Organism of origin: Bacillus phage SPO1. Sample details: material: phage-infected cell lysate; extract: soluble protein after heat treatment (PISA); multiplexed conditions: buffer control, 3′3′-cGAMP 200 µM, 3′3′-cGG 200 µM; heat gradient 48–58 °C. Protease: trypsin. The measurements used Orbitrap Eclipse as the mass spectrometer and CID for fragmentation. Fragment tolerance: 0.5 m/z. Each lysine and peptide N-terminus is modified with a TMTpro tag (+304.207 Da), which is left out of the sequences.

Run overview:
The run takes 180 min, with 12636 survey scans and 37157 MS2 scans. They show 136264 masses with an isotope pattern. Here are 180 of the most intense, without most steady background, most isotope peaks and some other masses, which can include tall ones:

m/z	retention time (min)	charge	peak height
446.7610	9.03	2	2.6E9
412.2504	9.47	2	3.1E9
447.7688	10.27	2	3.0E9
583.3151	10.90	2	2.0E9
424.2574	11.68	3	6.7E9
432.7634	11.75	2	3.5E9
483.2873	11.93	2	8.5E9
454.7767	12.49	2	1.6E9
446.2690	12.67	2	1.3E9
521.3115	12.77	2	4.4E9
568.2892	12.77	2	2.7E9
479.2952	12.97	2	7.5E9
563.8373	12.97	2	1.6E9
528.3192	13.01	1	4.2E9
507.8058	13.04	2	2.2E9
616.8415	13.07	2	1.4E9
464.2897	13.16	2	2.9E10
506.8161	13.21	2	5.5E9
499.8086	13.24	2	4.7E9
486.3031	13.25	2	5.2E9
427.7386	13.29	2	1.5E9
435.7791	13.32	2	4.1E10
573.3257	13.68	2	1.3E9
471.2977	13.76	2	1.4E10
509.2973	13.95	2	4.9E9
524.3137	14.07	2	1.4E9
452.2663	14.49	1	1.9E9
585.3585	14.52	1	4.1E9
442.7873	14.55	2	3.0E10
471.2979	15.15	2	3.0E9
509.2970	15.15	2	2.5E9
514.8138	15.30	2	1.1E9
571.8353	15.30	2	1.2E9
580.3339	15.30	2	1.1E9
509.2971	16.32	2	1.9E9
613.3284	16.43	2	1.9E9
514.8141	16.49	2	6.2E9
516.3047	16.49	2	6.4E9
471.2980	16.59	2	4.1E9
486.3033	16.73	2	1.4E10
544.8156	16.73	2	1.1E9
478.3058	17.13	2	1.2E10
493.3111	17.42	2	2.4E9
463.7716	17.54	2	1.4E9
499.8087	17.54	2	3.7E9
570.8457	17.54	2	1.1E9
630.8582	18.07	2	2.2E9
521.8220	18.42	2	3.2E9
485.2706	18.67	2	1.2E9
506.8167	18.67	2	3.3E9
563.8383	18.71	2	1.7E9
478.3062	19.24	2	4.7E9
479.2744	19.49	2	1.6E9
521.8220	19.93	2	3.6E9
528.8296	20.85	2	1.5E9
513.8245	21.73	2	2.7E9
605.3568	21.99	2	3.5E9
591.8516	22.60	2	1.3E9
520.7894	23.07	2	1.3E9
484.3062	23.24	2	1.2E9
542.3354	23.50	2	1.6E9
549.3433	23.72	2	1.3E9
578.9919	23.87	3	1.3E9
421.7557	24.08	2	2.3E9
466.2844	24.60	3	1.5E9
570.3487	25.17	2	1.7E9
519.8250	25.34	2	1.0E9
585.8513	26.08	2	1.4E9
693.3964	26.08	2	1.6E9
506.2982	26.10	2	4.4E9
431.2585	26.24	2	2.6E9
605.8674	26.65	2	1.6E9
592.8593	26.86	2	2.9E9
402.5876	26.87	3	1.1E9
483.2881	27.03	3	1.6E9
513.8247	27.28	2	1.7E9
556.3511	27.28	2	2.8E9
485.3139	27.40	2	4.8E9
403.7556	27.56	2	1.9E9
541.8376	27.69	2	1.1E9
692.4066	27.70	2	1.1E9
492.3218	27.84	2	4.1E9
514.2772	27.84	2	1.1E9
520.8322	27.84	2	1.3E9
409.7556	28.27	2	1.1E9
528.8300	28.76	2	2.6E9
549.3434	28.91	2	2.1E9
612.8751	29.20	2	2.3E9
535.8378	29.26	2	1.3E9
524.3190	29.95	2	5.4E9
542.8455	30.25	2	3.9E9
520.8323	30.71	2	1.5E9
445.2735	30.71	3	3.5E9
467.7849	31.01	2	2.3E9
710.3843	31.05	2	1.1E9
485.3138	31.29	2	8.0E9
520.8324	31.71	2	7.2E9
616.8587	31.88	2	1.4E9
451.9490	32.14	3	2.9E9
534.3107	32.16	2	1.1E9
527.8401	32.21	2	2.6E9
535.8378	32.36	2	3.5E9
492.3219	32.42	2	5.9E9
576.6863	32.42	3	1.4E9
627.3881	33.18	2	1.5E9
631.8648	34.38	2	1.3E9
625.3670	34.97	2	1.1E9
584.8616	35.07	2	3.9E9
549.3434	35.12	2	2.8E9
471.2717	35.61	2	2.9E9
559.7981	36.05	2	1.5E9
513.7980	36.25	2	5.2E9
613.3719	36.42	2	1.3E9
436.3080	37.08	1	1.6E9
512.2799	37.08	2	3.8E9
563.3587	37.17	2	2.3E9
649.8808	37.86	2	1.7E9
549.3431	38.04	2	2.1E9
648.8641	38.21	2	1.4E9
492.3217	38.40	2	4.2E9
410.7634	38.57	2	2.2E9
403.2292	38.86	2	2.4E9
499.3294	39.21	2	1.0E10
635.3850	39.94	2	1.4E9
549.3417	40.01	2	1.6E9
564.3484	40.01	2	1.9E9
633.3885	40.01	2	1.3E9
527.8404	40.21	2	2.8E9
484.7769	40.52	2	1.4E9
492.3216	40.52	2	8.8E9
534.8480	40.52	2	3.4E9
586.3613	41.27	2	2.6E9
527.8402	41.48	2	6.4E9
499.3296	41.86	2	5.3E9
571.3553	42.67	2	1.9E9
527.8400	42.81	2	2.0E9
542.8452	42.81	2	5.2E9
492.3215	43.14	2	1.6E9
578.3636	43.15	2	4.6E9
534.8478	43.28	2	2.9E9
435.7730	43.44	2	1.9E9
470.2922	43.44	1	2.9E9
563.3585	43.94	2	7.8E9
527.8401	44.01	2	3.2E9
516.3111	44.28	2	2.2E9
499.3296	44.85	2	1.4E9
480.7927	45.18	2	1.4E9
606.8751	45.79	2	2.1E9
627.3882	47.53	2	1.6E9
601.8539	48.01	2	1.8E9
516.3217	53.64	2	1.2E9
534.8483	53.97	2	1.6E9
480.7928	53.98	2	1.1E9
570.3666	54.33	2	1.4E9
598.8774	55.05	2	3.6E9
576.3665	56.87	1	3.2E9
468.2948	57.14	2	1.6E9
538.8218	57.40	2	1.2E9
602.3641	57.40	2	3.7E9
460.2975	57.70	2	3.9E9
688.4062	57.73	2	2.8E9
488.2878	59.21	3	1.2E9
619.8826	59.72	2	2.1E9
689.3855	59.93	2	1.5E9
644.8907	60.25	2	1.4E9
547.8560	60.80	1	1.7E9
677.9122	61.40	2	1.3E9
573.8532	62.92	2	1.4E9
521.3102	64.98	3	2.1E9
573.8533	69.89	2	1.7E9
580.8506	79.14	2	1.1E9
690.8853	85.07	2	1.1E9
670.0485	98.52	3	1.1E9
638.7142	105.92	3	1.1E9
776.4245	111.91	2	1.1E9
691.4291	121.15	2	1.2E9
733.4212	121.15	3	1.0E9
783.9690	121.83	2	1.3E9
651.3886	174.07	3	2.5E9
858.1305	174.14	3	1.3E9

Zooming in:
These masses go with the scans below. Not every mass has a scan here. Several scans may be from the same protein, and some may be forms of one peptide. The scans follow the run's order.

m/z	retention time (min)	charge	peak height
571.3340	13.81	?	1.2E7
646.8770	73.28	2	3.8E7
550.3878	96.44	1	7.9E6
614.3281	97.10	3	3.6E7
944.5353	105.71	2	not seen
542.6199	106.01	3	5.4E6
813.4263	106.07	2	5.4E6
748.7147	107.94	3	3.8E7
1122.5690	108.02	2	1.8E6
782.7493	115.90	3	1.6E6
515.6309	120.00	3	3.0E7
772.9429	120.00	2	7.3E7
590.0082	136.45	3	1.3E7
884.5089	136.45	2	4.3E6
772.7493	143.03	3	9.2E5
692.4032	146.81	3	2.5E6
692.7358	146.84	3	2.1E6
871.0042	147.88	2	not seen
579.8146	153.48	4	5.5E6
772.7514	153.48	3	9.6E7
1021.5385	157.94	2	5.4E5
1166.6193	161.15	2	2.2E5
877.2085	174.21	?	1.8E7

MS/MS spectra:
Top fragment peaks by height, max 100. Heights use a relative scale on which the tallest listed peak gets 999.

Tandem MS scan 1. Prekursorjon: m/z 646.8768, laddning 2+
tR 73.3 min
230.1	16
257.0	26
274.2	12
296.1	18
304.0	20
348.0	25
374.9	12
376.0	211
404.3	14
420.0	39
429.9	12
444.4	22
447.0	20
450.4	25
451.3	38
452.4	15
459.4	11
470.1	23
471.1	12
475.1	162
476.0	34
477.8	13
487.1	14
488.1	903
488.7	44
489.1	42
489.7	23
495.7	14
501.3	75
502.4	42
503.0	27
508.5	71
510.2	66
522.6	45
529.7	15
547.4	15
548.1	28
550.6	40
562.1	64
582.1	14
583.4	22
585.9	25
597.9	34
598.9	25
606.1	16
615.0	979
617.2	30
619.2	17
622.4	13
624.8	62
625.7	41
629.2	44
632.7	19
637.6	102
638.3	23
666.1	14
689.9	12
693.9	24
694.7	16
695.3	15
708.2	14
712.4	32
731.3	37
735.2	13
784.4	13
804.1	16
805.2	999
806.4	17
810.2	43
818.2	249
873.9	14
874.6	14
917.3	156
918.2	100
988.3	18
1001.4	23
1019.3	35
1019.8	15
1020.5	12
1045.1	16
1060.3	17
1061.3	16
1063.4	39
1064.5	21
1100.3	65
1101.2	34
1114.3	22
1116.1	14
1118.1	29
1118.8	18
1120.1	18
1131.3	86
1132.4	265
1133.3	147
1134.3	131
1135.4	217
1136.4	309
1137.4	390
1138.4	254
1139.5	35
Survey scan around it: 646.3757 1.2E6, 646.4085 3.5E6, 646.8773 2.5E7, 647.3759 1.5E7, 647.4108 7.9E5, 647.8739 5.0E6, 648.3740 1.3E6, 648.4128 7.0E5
Assigned peaks: y2-NH3 at 257.0, a1 at 348.0, b1 at 376.0, y4-H2O at 470.1, b2 at 475.1, b2 M+1 at 476.0, y4 at 488.1, b3 at 562.1, p-H2O++ at 637.6, y7 at 731.3, b6 at 805.2, b6 M+1 at 806.4, y8 at 818.2, y9 at 917.3, y9 M+1 at 918.2, b8-H2O at 1001.4, b8 at 1019.3, b9-H2O at 1100.3, b9-H2O M+1 at 1101.2
Likeliest peptide: AVSAGDLTVR
Probability correct: 0.99

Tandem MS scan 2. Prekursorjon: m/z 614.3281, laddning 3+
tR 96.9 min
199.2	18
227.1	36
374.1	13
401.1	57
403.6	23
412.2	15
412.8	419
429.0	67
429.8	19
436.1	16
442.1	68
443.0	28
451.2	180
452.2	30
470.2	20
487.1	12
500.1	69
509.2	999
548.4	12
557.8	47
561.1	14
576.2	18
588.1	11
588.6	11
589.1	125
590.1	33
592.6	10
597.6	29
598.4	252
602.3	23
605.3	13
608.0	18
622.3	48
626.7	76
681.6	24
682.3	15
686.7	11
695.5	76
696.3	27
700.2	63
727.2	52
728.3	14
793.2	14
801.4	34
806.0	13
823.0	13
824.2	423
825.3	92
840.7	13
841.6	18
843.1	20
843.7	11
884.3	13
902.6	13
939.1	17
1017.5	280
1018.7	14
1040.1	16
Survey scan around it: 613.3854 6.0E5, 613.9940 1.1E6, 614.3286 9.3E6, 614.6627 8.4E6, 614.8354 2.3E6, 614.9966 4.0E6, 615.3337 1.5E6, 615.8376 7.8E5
Assigned peaks: b4++ at 401.1, y4++ at 412.8, b1 at 442.1, b1 M+1 at 443.0, y1 at 451.2, y1 M+1 at 452.2, y5++ at 470.2, b6-H2O++ at 500.1, b6++ at 509.2, b7++ at 557.8, b2 at 589.1, b2 M+1 at 590.1, y2 at 598.4, b8++ at 622.3, y8++ at 626.7, y9++ at 700.2, y3 at 727.2, y3 M+1 at 728.3, b4 at 801.4, y4 at 824.2, y4 M+1 at 825.3, b6 at 1017.5
Likeliest peptide: HFPDTDPEFK
Probability correct: 0.99

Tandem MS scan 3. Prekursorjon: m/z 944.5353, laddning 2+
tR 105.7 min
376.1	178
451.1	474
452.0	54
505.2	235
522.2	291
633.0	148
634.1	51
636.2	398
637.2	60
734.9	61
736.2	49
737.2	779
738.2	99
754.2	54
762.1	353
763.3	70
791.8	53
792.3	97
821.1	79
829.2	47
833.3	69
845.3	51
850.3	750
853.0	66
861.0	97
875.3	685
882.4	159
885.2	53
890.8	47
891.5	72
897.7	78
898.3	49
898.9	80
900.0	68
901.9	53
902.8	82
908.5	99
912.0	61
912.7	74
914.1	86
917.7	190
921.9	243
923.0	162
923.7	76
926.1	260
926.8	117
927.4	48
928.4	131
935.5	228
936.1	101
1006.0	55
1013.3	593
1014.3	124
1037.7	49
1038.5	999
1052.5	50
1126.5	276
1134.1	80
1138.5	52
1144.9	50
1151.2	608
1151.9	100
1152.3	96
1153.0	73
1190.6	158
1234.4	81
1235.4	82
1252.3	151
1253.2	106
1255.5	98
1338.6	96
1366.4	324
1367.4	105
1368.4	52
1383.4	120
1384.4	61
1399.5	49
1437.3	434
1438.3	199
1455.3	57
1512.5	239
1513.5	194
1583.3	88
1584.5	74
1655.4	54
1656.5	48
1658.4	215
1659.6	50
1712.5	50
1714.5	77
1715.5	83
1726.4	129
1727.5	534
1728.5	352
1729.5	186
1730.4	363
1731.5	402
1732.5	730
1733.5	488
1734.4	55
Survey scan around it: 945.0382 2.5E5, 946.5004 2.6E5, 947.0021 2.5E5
Assigned peaks: b1 at 376.1, y1 at 451.1, y1 M+1 at 452.0, b2 at 505.2, y2 at 522.2, b3 at 633.0, b3 M+1 at 634.1, y3 at 636.2, y3 M+1 at 637.2, y4 at 737.2, y4 M+1 at 738.2, b4 at 762.1, b4 M+1 at 763.3, y5-NH3 at 833.3, y5 at 850.3, b5 at 875.3, p-H2O++ at 935.5, y6 at 1013.3, y6 M+1 at 1014.3, b6 at 1038.5, y7 at 1126.5, b7 at 1151.2, b8-H2O at 1234.4, b8-NH3 at 1235.4, b8 at 1252.3, b8 M+1 at 1253.2, y8 at 1255.5, b9 at 1366.4, b9 M+1 at 1367.4, y9 at 1383.4, y9 M+1 at 1384.4, y10 at 1512.5, y10 M+1 at 1513.5
Likeliest peptide: AEQELYLTNAK
Probability correct: 0.99

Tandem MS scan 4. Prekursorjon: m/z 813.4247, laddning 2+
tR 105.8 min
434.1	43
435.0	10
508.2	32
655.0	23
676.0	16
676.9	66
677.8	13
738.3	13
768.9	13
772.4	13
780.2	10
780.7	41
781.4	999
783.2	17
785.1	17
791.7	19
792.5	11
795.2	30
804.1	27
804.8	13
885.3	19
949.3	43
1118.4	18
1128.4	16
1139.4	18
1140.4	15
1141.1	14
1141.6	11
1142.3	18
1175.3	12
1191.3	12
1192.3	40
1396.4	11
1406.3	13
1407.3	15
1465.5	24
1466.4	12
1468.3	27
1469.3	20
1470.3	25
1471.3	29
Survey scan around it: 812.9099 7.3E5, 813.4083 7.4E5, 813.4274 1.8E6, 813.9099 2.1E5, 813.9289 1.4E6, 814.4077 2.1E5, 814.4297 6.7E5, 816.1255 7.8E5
Assigned peaks: y2 at 508.2, y3 at 655.0, b4 at 676.9, b4 M+1 at 677.8, p-H2O++ at 804.1, y5 at 949.3, y8 at 1192.3
Likeliest peptide: EAGDM(ox)FFGK
Probability correct: 0.90

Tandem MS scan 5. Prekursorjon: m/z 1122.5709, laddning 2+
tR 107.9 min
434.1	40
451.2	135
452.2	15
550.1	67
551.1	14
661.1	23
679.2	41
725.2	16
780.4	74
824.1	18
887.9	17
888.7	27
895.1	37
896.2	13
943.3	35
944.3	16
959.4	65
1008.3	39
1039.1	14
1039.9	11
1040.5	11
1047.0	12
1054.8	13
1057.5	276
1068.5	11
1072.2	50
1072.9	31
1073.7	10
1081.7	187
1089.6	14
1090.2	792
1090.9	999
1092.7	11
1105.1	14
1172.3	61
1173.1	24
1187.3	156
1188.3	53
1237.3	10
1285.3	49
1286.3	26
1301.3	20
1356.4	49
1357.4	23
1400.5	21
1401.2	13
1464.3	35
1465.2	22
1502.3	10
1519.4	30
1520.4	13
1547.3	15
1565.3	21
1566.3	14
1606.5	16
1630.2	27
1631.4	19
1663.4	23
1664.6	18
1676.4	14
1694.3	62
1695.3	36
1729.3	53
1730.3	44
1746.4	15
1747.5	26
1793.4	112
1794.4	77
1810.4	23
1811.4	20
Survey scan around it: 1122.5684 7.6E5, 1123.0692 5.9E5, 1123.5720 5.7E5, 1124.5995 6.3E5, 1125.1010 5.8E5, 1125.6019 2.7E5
Assigned peaks: y1 at 451.2, y1 M+1 at 452.2, y2 at 550.1, y2 M+1 at 551.1, y3-H2O at 661.1, y3 at 679.2, y4 at 780.4, y5 at 943.3, y5 M+1 at 944.3, b6 at 959.4, y6 at 1057.5, b7 at 1072.2, y7 at 1172.3, y7 M+1 at 1173.1, b8 at 1187.3, b8 M+1 at 1188.3, y8 at 1285.3, y8 M+1 at 1286.3, b9 at 1301.3, y9 at 1356.4, y9 M+1 at 1357.4, b10 at 1464.3, b10 M+1 at 1465.2, y10 at 1519.4, y10 M+1 at 1520.4, b11 at 1565.3, b11 M+1 at 1566.3, y12 at 1663.4, b12 at 1694.3, b12 M+1 at 1695.3, b13 at 1793.4, b13 M+1 at 1794.4
Likeliest peptide: EM(ox)GSYALDNYTEVK
Probability correct: 0.99

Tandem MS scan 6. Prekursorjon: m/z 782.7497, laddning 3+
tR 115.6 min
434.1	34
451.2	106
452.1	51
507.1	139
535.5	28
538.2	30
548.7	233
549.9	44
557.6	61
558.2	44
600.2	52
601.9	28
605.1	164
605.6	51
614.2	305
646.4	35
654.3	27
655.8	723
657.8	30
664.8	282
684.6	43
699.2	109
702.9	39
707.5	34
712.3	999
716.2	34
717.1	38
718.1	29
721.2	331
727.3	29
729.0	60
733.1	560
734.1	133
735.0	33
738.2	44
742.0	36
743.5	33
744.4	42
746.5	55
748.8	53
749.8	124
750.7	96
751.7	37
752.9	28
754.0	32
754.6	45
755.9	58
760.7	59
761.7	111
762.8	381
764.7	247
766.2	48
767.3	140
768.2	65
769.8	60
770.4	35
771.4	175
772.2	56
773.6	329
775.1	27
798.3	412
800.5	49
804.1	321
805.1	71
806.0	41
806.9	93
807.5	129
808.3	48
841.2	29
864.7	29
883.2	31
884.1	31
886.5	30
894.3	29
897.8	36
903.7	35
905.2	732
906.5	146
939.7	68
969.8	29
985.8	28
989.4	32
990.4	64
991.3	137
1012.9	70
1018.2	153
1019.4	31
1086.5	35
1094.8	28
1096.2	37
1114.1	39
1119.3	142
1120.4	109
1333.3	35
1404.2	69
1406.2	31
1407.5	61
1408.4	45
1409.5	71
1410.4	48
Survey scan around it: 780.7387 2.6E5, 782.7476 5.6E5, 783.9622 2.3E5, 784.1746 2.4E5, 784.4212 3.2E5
Assigned peaks: b7++ at 507.1, b8-H2O++ at 548.7, b3 at 600.2, b9-H2O++ at 605.1, b9++ at 614.2, b10-H2O++ at 655.8, b10++ at 664.8, b11-H2O++ at 712.3, b11++ at 721.2, y6 at 733.1, y6 M+1 at 734.1, b12-H2O++ at 762.8, b13-H2O++ at 798.3, y7 at 804.1, y7 M+1 at 805.1, b13++ at 807.5, b5 at 841.2, y8 at 905.2, y18++ at 985.8, y9 at 1018.2, y10 at 1119.3, y10 M+1 at 1120.4
Likeliest peptide: AHSLQGDTLTITAPNEFAR
Probability correct: 0.99

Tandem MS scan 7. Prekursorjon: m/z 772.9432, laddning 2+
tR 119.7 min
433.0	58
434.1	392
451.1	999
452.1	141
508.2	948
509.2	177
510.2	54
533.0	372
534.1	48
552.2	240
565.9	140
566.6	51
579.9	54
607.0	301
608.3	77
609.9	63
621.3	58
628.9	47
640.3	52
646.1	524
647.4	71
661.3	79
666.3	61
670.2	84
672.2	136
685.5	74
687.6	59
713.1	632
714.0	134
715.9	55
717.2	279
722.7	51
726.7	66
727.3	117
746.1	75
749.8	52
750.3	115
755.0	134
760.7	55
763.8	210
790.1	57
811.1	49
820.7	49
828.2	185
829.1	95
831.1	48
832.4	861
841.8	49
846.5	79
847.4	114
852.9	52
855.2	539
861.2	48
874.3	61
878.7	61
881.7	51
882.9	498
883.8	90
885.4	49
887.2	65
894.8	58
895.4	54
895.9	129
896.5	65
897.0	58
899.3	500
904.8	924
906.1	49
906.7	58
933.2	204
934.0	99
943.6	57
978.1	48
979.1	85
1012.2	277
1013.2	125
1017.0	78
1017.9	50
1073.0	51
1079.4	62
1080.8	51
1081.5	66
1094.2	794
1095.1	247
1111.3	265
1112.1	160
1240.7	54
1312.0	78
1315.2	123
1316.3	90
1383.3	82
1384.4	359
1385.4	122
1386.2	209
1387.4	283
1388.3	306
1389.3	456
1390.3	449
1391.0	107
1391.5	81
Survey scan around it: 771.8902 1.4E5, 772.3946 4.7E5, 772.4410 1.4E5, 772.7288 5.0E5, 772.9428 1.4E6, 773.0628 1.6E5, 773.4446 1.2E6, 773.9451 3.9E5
Assigned peaks: y1-H2O at 433.0, b1 at 434.1, y1 at 451.1, y1 M+1 at 452.1, b2 at 533.0, b2 M+1 at 534.1, y2 at 565.9, b3 at 646.1, y3 at 713.1, y3 M+1 at 714.0, b4 at 717.2, p-H2O++ at 763.8, y4-NH3 at 811.1, y4 at 828.2, y4 M+1 at 829.1, b5 at 832.4, y5 at 899.3, y6 at 1012.2, y6 M+1 at 1013.2, b7 at 1094.2, b7 M+1 at 1095.1, y7 at 1111.3, y7 M+1 at 1112.1
Likeliest peptide: EVIADFDK
Probability correct: 0.99

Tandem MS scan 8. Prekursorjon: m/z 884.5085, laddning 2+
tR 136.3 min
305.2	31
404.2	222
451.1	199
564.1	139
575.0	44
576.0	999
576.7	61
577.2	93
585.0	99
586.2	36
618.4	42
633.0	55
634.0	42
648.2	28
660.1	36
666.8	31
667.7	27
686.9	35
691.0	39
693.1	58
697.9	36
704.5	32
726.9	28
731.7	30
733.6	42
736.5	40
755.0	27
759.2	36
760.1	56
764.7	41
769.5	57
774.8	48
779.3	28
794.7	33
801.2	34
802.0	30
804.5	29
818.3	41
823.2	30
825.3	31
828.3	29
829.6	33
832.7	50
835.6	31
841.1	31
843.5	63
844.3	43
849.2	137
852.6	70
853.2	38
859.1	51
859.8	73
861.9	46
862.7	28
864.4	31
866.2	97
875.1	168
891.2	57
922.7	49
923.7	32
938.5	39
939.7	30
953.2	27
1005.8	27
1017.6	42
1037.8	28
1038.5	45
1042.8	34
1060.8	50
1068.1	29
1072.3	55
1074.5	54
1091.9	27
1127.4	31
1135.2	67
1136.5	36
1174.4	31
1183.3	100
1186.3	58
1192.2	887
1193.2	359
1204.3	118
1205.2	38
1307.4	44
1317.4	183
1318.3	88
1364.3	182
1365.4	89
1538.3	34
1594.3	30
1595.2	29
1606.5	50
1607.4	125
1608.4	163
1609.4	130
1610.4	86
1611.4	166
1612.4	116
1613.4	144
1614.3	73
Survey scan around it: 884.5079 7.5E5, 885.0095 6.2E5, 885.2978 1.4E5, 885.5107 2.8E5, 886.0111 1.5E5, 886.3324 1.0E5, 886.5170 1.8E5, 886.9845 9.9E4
Assigned peaks: b1 at 404.2, y1 at 451.1, y2 at 564.1, b3 at 576.0, b4 at 633.0, y3 at 693.1, a6 at 849.2, b6-H2O at 859.1, p-H2O++ at 875.1, y5 at 891.2, y6 at 1038.5, y8-H2O at 1174.4, b9-H2O at 1186.3, y8 at 1192.2, y8 M+1 at 1193.2, b9 at 1204.3, b9 M+1 at 1205.2, y9 at 1307.4, b10 at 1317.4, b10 M+1 at 1318.3, y10 at 1364.3, y10 M+1 at 1365.4
Likeliest peptide: VGDGPFPTELK
Probability correct: 0.99

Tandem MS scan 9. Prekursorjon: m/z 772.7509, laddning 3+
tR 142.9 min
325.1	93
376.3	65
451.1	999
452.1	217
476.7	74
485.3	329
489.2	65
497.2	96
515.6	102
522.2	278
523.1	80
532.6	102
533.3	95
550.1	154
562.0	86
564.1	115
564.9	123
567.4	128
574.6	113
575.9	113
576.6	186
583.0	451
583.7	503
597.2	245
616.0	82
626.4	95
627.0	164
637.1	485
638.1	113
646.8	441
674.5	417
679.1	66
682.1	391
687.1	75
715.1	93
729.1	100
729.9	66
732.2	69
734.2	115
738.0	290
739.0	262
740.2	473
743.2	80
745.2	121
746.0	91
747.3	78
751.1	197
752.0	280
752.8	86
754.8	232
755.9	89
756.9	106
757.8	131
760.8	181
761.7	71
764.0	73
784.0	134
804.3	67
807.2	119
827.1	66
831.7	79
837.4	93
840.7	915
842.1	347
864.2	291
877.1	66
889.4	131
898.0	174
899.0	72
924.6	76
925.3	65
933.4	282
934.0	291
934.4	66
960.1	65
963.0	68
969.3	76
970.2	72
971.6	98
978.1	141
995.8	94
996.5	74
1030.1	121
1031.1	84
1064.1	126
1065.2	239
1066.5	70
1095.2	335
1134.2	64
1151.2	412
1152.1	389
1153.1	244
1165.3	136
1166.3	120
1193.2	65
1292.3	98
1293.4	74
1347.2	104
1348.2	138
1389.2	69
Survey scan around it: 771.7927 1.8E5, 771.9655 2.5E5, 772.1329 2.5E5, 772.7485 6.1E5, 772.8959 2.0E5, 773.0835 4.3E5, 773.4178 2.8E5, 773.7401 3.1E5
Assigned peaks: y1 at 451.1, y1 M+1 at 452.1, y6++ at 485.3, b2 at 489.2, y2 at 522.2, y2 M+1 at 523.1, y8++ at 583.7, y3 at 637.1, y3 M+1 at 638.1, b10++ at 674.5, b11-H2O++ at 729.1, b4 at 751.1, b12-H2O++ at 757.8, b13++ at 840.7, b5 at 864.2, b14++ at 898.0, b15++ at 933.4, y6 at 969.3
Likeliest peptide: ALDM(ox)LEASPVQGFDAK
Probability correct: 0.99

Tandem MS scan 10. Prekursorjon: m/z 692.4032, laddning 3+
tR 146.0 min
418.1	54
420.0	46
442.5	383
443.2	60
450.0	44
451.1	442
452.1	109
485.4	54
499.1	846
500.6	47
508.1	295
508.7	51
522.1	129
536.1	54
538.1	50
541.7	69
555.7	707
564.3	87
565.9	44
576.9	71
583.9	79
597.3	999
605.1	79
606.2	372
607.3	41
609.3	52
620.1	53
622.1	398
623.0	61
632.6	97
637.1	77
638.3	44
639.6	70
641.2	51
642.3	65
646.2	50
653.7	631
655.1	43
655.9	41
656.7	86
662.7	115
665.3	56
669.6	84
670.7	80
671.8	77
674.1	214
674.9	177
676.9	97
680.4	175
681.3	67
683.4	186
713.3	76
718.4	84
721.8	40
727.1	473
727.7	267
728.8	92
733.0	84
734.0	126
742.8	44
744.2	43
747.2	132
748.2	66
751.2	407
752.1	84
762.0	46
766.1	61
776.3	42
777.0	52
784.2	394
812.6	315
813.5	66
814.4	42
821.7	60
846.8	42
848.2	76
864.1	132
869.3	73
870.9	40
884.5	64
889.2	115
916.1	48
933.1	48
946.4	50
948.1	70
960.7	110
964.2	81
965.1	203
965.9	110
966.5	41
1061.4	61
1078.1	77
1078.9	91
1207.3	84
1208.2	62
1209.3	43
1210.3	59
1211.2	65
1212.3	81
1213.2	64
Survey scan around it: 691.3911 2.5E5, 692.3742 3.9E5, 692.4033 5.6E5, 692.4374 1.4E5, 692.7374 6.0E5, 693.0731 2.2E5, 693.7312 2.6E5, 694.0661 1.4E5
Assigned peaks: b5++ at 442.5, y1 at 451.1, y1 M+1 at 452.1, b6++ at 499.1, y2 at 508.1, b7++ at 555.7, b8-H2O++ at 597.3, y3-NH3 at 605.1, b8++ at 606.2, y3 at 622.1, y3 M+1 at 623.0, b9-H2O++ at 653.7, b9++ at 662.7, b10-H2O++ at 718.4, b10++ at 727.1, b4 at 747.2, b4 M+1 at 748.2, y4 at 751.2, y4 M+1 at 752.1, b11++ at 784.2, b12++ at 812.6
Likeliest peptide: EELAHLITIENGK
Probability correct: 0.99

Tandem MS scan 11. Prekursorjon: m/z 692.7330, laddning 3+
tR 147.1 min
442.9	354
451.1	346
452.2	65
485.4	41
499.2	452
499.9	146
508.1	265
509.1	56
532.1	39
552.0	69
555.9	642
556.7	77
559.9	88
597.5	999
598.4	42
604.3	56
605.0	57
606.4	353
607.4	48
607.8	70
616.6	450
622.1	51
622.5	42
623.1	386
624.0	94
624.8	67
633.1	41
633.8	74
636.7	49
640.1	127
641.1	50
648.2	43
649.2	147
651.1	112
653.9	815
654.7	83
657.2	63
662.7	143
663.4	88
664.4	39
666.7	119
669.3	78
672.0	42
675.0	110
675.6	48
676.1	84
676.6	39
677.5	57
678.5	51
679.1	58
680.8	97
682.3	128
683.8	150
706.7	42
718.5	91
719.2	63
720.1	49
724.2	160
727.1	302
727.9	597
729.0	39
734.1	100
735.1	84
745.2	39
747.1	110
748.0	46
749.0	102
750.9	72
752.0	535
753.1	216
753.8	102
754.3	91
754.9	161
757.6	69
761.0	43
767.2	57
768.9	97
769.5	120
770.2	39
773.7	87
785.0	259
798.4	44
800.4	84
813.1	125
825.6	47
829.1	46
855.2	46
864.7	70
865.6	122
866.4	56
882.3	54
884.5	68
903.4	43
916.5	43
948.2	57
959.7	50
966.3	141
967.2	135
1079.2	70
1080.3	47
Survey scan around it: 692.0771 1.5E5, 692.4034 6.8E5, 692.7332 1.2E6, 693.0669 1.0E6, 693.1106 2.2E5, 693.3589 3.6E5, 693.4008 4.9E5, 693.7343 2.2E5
Compared with scan 10, the neutral mass is about 0.99 Da heavier. The peaks in common include scan 10's b6++, b7++, b8++, b9++, b10++, y1 and y2.
Assigned peaks: y1 at 451.1, y1 M+1 at 452.2, b6++ at 499.2, y2 at 508.1, y2 M+1 at 509.1, b7++ at 555.9, b8++ at 606.4, y3 at 623.1, y3 M+1 at 624.0, b9-H2O++ at 653.9, b9++ at 662.7, b10++ at 727.1, y4 at 752.0, y4 M+1 at 753.1, b11++ at 785.0, y6 at 966.3
Likeliest peptide: EELAHLITIEN(deam)GK
Probability correct: 0.90

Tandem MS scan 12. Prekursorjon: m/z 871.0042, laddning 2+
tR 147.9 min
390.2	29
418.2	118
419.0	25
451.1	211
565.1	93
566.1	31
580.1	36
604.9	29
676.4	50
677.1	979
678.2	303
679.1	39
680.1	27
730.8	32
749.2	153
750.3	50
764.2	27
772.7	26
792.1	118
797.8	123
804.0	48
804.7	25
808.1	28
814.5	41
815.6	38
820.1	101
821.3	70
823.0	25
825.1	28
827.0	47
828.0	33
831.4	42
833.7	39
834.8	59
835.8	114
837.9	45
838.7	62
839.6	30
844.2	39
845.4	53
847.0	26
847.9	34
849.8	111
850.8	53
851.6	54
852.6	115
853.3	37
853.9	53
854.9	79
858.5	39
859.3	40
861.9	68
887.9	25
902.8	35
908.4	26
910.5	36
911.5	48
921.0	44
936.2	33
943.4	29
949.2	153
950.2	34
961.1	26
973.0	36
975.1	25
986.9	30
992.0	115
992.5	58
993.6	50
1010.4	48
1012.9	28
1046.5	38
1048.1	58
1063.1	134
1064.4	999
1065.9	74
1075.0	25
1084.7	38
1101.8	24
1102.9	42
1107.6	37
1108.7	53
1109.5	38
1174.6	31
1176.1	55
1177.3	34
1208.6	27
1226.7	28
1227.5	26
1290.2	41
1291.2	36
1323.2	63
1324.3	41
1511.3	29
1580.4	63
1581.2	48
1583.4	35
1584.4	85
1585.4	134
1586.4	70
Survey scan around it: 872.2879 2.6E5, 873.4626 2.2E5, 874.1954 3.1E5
Assigned peaks: a1 at 390.2, b1 at 418.2, b1 M+1 at 419.0, y1 at 451.1, b2 at 565.1, b2 M+1 at 566.1, y2 at 580.1, y3 at 677.1, b4 at 749.2, b4 M+1 at 750.3, y4 at 792.1, b5 at 820.1, b6 at 949.2, b6 M+1 at 950.2, y7 at 1063.1, b7 at 1064.4
Likeliest peptide: LFLAAEDPEK
Probability correct: 0.99

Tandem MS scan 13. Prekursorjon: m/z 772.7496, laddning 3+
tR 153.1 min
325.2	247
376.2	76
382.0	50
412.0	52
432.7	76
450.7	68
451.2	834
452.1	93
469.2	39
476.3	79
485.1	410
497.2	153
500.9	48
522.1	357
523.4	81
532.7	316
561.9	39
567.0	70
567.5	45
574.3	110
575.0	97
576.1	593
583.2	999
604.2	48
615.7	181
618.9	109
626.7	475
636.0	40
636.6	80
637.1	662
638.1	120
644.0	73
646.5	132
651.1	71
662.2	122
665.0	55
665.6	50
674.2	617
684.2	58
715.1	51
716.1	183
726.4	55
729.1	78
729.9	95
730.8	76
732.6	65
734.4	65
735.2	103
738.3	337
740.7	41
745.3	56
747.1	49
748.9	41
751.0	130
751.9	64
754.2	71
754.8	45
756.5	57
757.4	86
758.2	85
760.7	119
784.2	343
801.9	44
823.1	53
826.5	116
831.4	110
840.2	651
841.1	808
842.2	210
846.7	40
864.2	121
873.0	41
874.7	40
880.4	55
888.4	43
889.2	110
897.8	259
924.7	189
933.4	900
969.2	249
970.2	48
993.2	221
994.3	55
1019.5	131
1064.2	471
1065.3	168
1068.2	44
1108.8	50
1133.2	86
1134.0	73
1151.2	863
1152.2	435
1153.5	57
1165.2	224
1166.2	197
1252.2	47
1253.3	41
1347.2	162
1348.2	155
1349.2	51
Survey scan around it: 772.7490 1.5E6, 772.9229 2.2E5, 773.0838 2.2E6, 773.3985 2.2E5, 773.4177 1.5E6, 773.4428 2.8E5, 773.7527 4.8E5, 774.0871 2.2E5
The same precursor as scan 9, but 10 min later. Shared peaks include scan 9's b10++, b14++, b15++, y1, y2, y3, y6 and y6++.
Assigned peaks: y1 at 451.2, y1 M+1 at 452.1, y6++ at 485.1, y2 at 522.1, b7++ at 532.7, b8++ or a3 at 576.1, y8++ at 583.2, b3 at 604.2, b9-H2O++ at 615.7, y9++ at 626.7, y3 at 637.1, y3 M+1 at 638.1, y10++ at 662.2, b10++ at 674.2, b11++ at 738.3, b4 at 751.0, b4 M+1 at 751.9, y4 at 784.2, y5-H2O at 823.1, b13-H2O++ at 831.4, b13++ at 840.2, y5 at 841.1, y5 M+1 at 842.2, b5 at 864.2, b14++ at 897.8, b15++ at 933.4, y6 at 969.2, y6 M+1 at 970.2, b6 at 993.2, b6 M+1 at 994.3, b7 at 1064.2, b7 M+1 at 1065.3, y7 at 1068.2, b8-H2O at 1133.2, b8-H2O M+1 at 1134.0, b8 at 1151.2, b8 M+1 at 1152.2, y8 at 1165.2, y8 M+1 at 1166.2, y9 at 1252.2, y9 M+1 at 1253.3, b10 at 1347.2, b10 M+1 at 1348.2
Likeliest peptide: ALDM(ox)LEASPVQGFDAK
Probability correct: 0.99

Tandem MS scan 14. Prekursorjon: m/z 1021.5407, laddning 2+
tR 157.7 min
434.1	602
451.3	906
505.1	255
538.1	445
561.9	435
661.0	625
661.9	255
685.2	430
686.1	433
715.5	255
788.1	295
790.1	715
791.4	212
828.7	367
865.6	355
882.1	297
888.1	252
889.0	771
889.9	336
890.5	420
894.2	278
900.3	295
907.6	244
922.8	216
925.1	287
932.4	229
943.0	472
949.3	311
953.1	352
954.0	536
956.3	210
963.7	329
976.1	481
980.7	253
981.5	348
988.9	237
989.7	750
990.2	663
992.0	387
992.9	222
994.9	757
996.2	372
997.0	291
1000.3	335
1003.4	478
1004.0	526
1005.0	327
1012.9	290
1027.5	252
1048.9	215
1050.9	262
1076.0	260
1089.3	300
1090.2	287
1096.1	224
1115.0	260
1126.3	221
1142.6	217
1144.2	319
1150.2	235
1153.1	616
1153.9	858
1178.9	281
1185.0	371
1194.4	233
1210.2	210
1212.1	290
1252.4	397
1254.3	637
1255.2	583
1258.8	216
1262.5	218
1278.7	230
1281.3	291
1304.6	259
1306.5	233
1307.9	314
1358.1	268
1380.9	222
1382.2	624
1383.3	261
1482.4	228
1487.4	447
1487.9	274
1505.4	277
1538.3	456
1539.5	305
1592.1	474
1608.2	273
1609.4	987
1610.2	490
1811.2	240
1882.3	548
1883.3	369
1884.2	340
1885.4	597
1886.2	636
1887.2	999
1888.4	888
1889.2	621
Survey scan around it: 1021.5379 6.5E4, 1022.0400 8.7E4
Assigned peaks: b1 at 434.1, y1 at 451.3, b2 at 505.1, y2 at 538.1, y3 at 685.2, b5 at 790.1, y7 at 1089.3, y8 at 1252.4
Likeliest peptide: EAGVEYAEGFFSK
Probability correct: 0.99

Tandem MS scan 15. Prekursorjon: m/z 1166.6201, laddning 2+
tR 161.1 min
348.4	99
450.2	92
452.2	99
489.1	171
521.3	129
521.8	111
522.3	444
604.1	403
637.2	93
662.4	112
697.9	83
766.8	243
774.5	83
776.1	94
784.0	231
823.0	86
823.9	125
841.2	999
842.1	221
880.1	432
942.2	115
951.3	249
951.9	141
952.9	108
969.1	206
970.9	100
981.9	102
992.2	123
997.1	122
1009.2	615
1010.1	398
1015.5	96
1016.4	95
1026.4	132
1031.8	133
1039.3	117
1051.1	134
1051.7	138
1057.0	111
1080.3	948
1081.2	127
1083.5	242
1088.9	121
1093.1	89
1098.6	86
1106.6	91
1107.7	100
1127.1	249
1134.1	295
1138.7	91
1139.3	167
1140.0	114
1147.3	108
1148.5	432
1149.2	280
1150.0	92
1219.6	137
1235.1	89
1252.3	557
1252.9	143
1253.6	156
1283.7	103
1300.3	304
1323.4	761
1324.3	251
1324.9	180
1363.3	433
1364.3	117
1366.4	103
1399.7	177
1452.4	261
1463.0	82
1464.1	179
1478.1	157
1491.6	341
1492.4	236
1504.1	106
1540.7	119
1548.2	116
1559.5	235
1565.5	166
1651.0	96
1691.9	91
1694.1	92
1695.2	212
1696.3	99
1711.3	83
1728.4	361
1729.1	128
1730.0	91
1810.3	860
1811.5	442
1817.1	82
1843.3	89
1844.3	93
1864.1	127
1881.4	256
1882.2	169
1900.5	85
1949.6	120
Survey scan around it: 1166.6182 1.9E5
Compared with scan 9, the neutral mass is about 15.99 Da heavier. The peaks in common include scan 9's b2, y2, y3 and y6. Moved by the same mass: that scan's b5 to 880.1.
Assigned peaks: b2 at 489.1, y2 at 522.3, b3 at 604.1, y3 at 637.2, y4 at 784.0, y5 at 841.2, y5 M+1 at 842.1, b5 at 880.1, y6-H2O at 951.3, y6 at 969.1, b6 at 1009.2, b6 M+1 at 1010.1, b7 at 1080.3, b7 M+1 at 1081.2, b8-H2O at 1149.2, b8-H2O M+1 at 1150.0, y9 at 1252.3, y10 at 1323.4, y10 M+1 at 1324.3, b10 at 1363.3, b10 M+1 at 1364.3, y11 at 1452.4, b11 at 1491.6, b11 M+1 at 1492.4, y12 at 1565.5
Likeliest peptide: ALDM(diox)LEASPVQGFDAK
Probability correct: 0.85

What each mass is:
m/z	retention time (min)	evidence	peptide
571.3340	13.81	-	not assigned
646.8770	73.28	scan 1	AVSAGDLTVR
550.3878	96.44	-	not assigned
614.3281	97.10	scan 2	HFPDTDPEFK
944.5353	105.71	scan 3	AEQELYLTNAK
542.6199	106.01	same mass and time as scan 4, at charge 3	EAGDM(ox)FFGK
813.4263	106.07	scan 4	EAGDM(ox)FFGK
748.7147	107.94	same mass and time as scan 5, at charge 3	EM(ox)GSYALDNYTEVK
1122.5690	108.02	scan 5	EM(ox)GSYALDNYTEVK
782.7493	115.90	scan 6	AHSLQGDTLTITAPNEFAR
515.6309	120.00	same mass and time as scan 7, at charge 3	EVIADFDK
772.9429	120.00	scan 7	EVIADFDK
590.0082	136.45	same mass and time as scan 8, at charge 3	VGDGPFPTELK
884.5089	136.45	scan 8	VGDGPFPTELK
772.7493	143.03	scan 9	ALDM(ox)LEASPVQGFDAK
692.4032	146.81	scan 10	EELAHLITIENGK
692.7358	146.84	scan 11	EELAHLITIEN(deam)GK
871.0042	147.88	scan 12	LFLAAEDPEK
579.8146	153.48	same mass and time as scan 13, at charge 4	ALDM(ox)LEASPVQGFDAK
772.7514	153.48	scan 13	ALDM(ox)LEASPVQGFDAK
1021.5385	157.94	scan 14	EAGVEYAEGFFSK
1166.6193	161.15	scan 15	ALDM(diox)LEASPVQGFDAK
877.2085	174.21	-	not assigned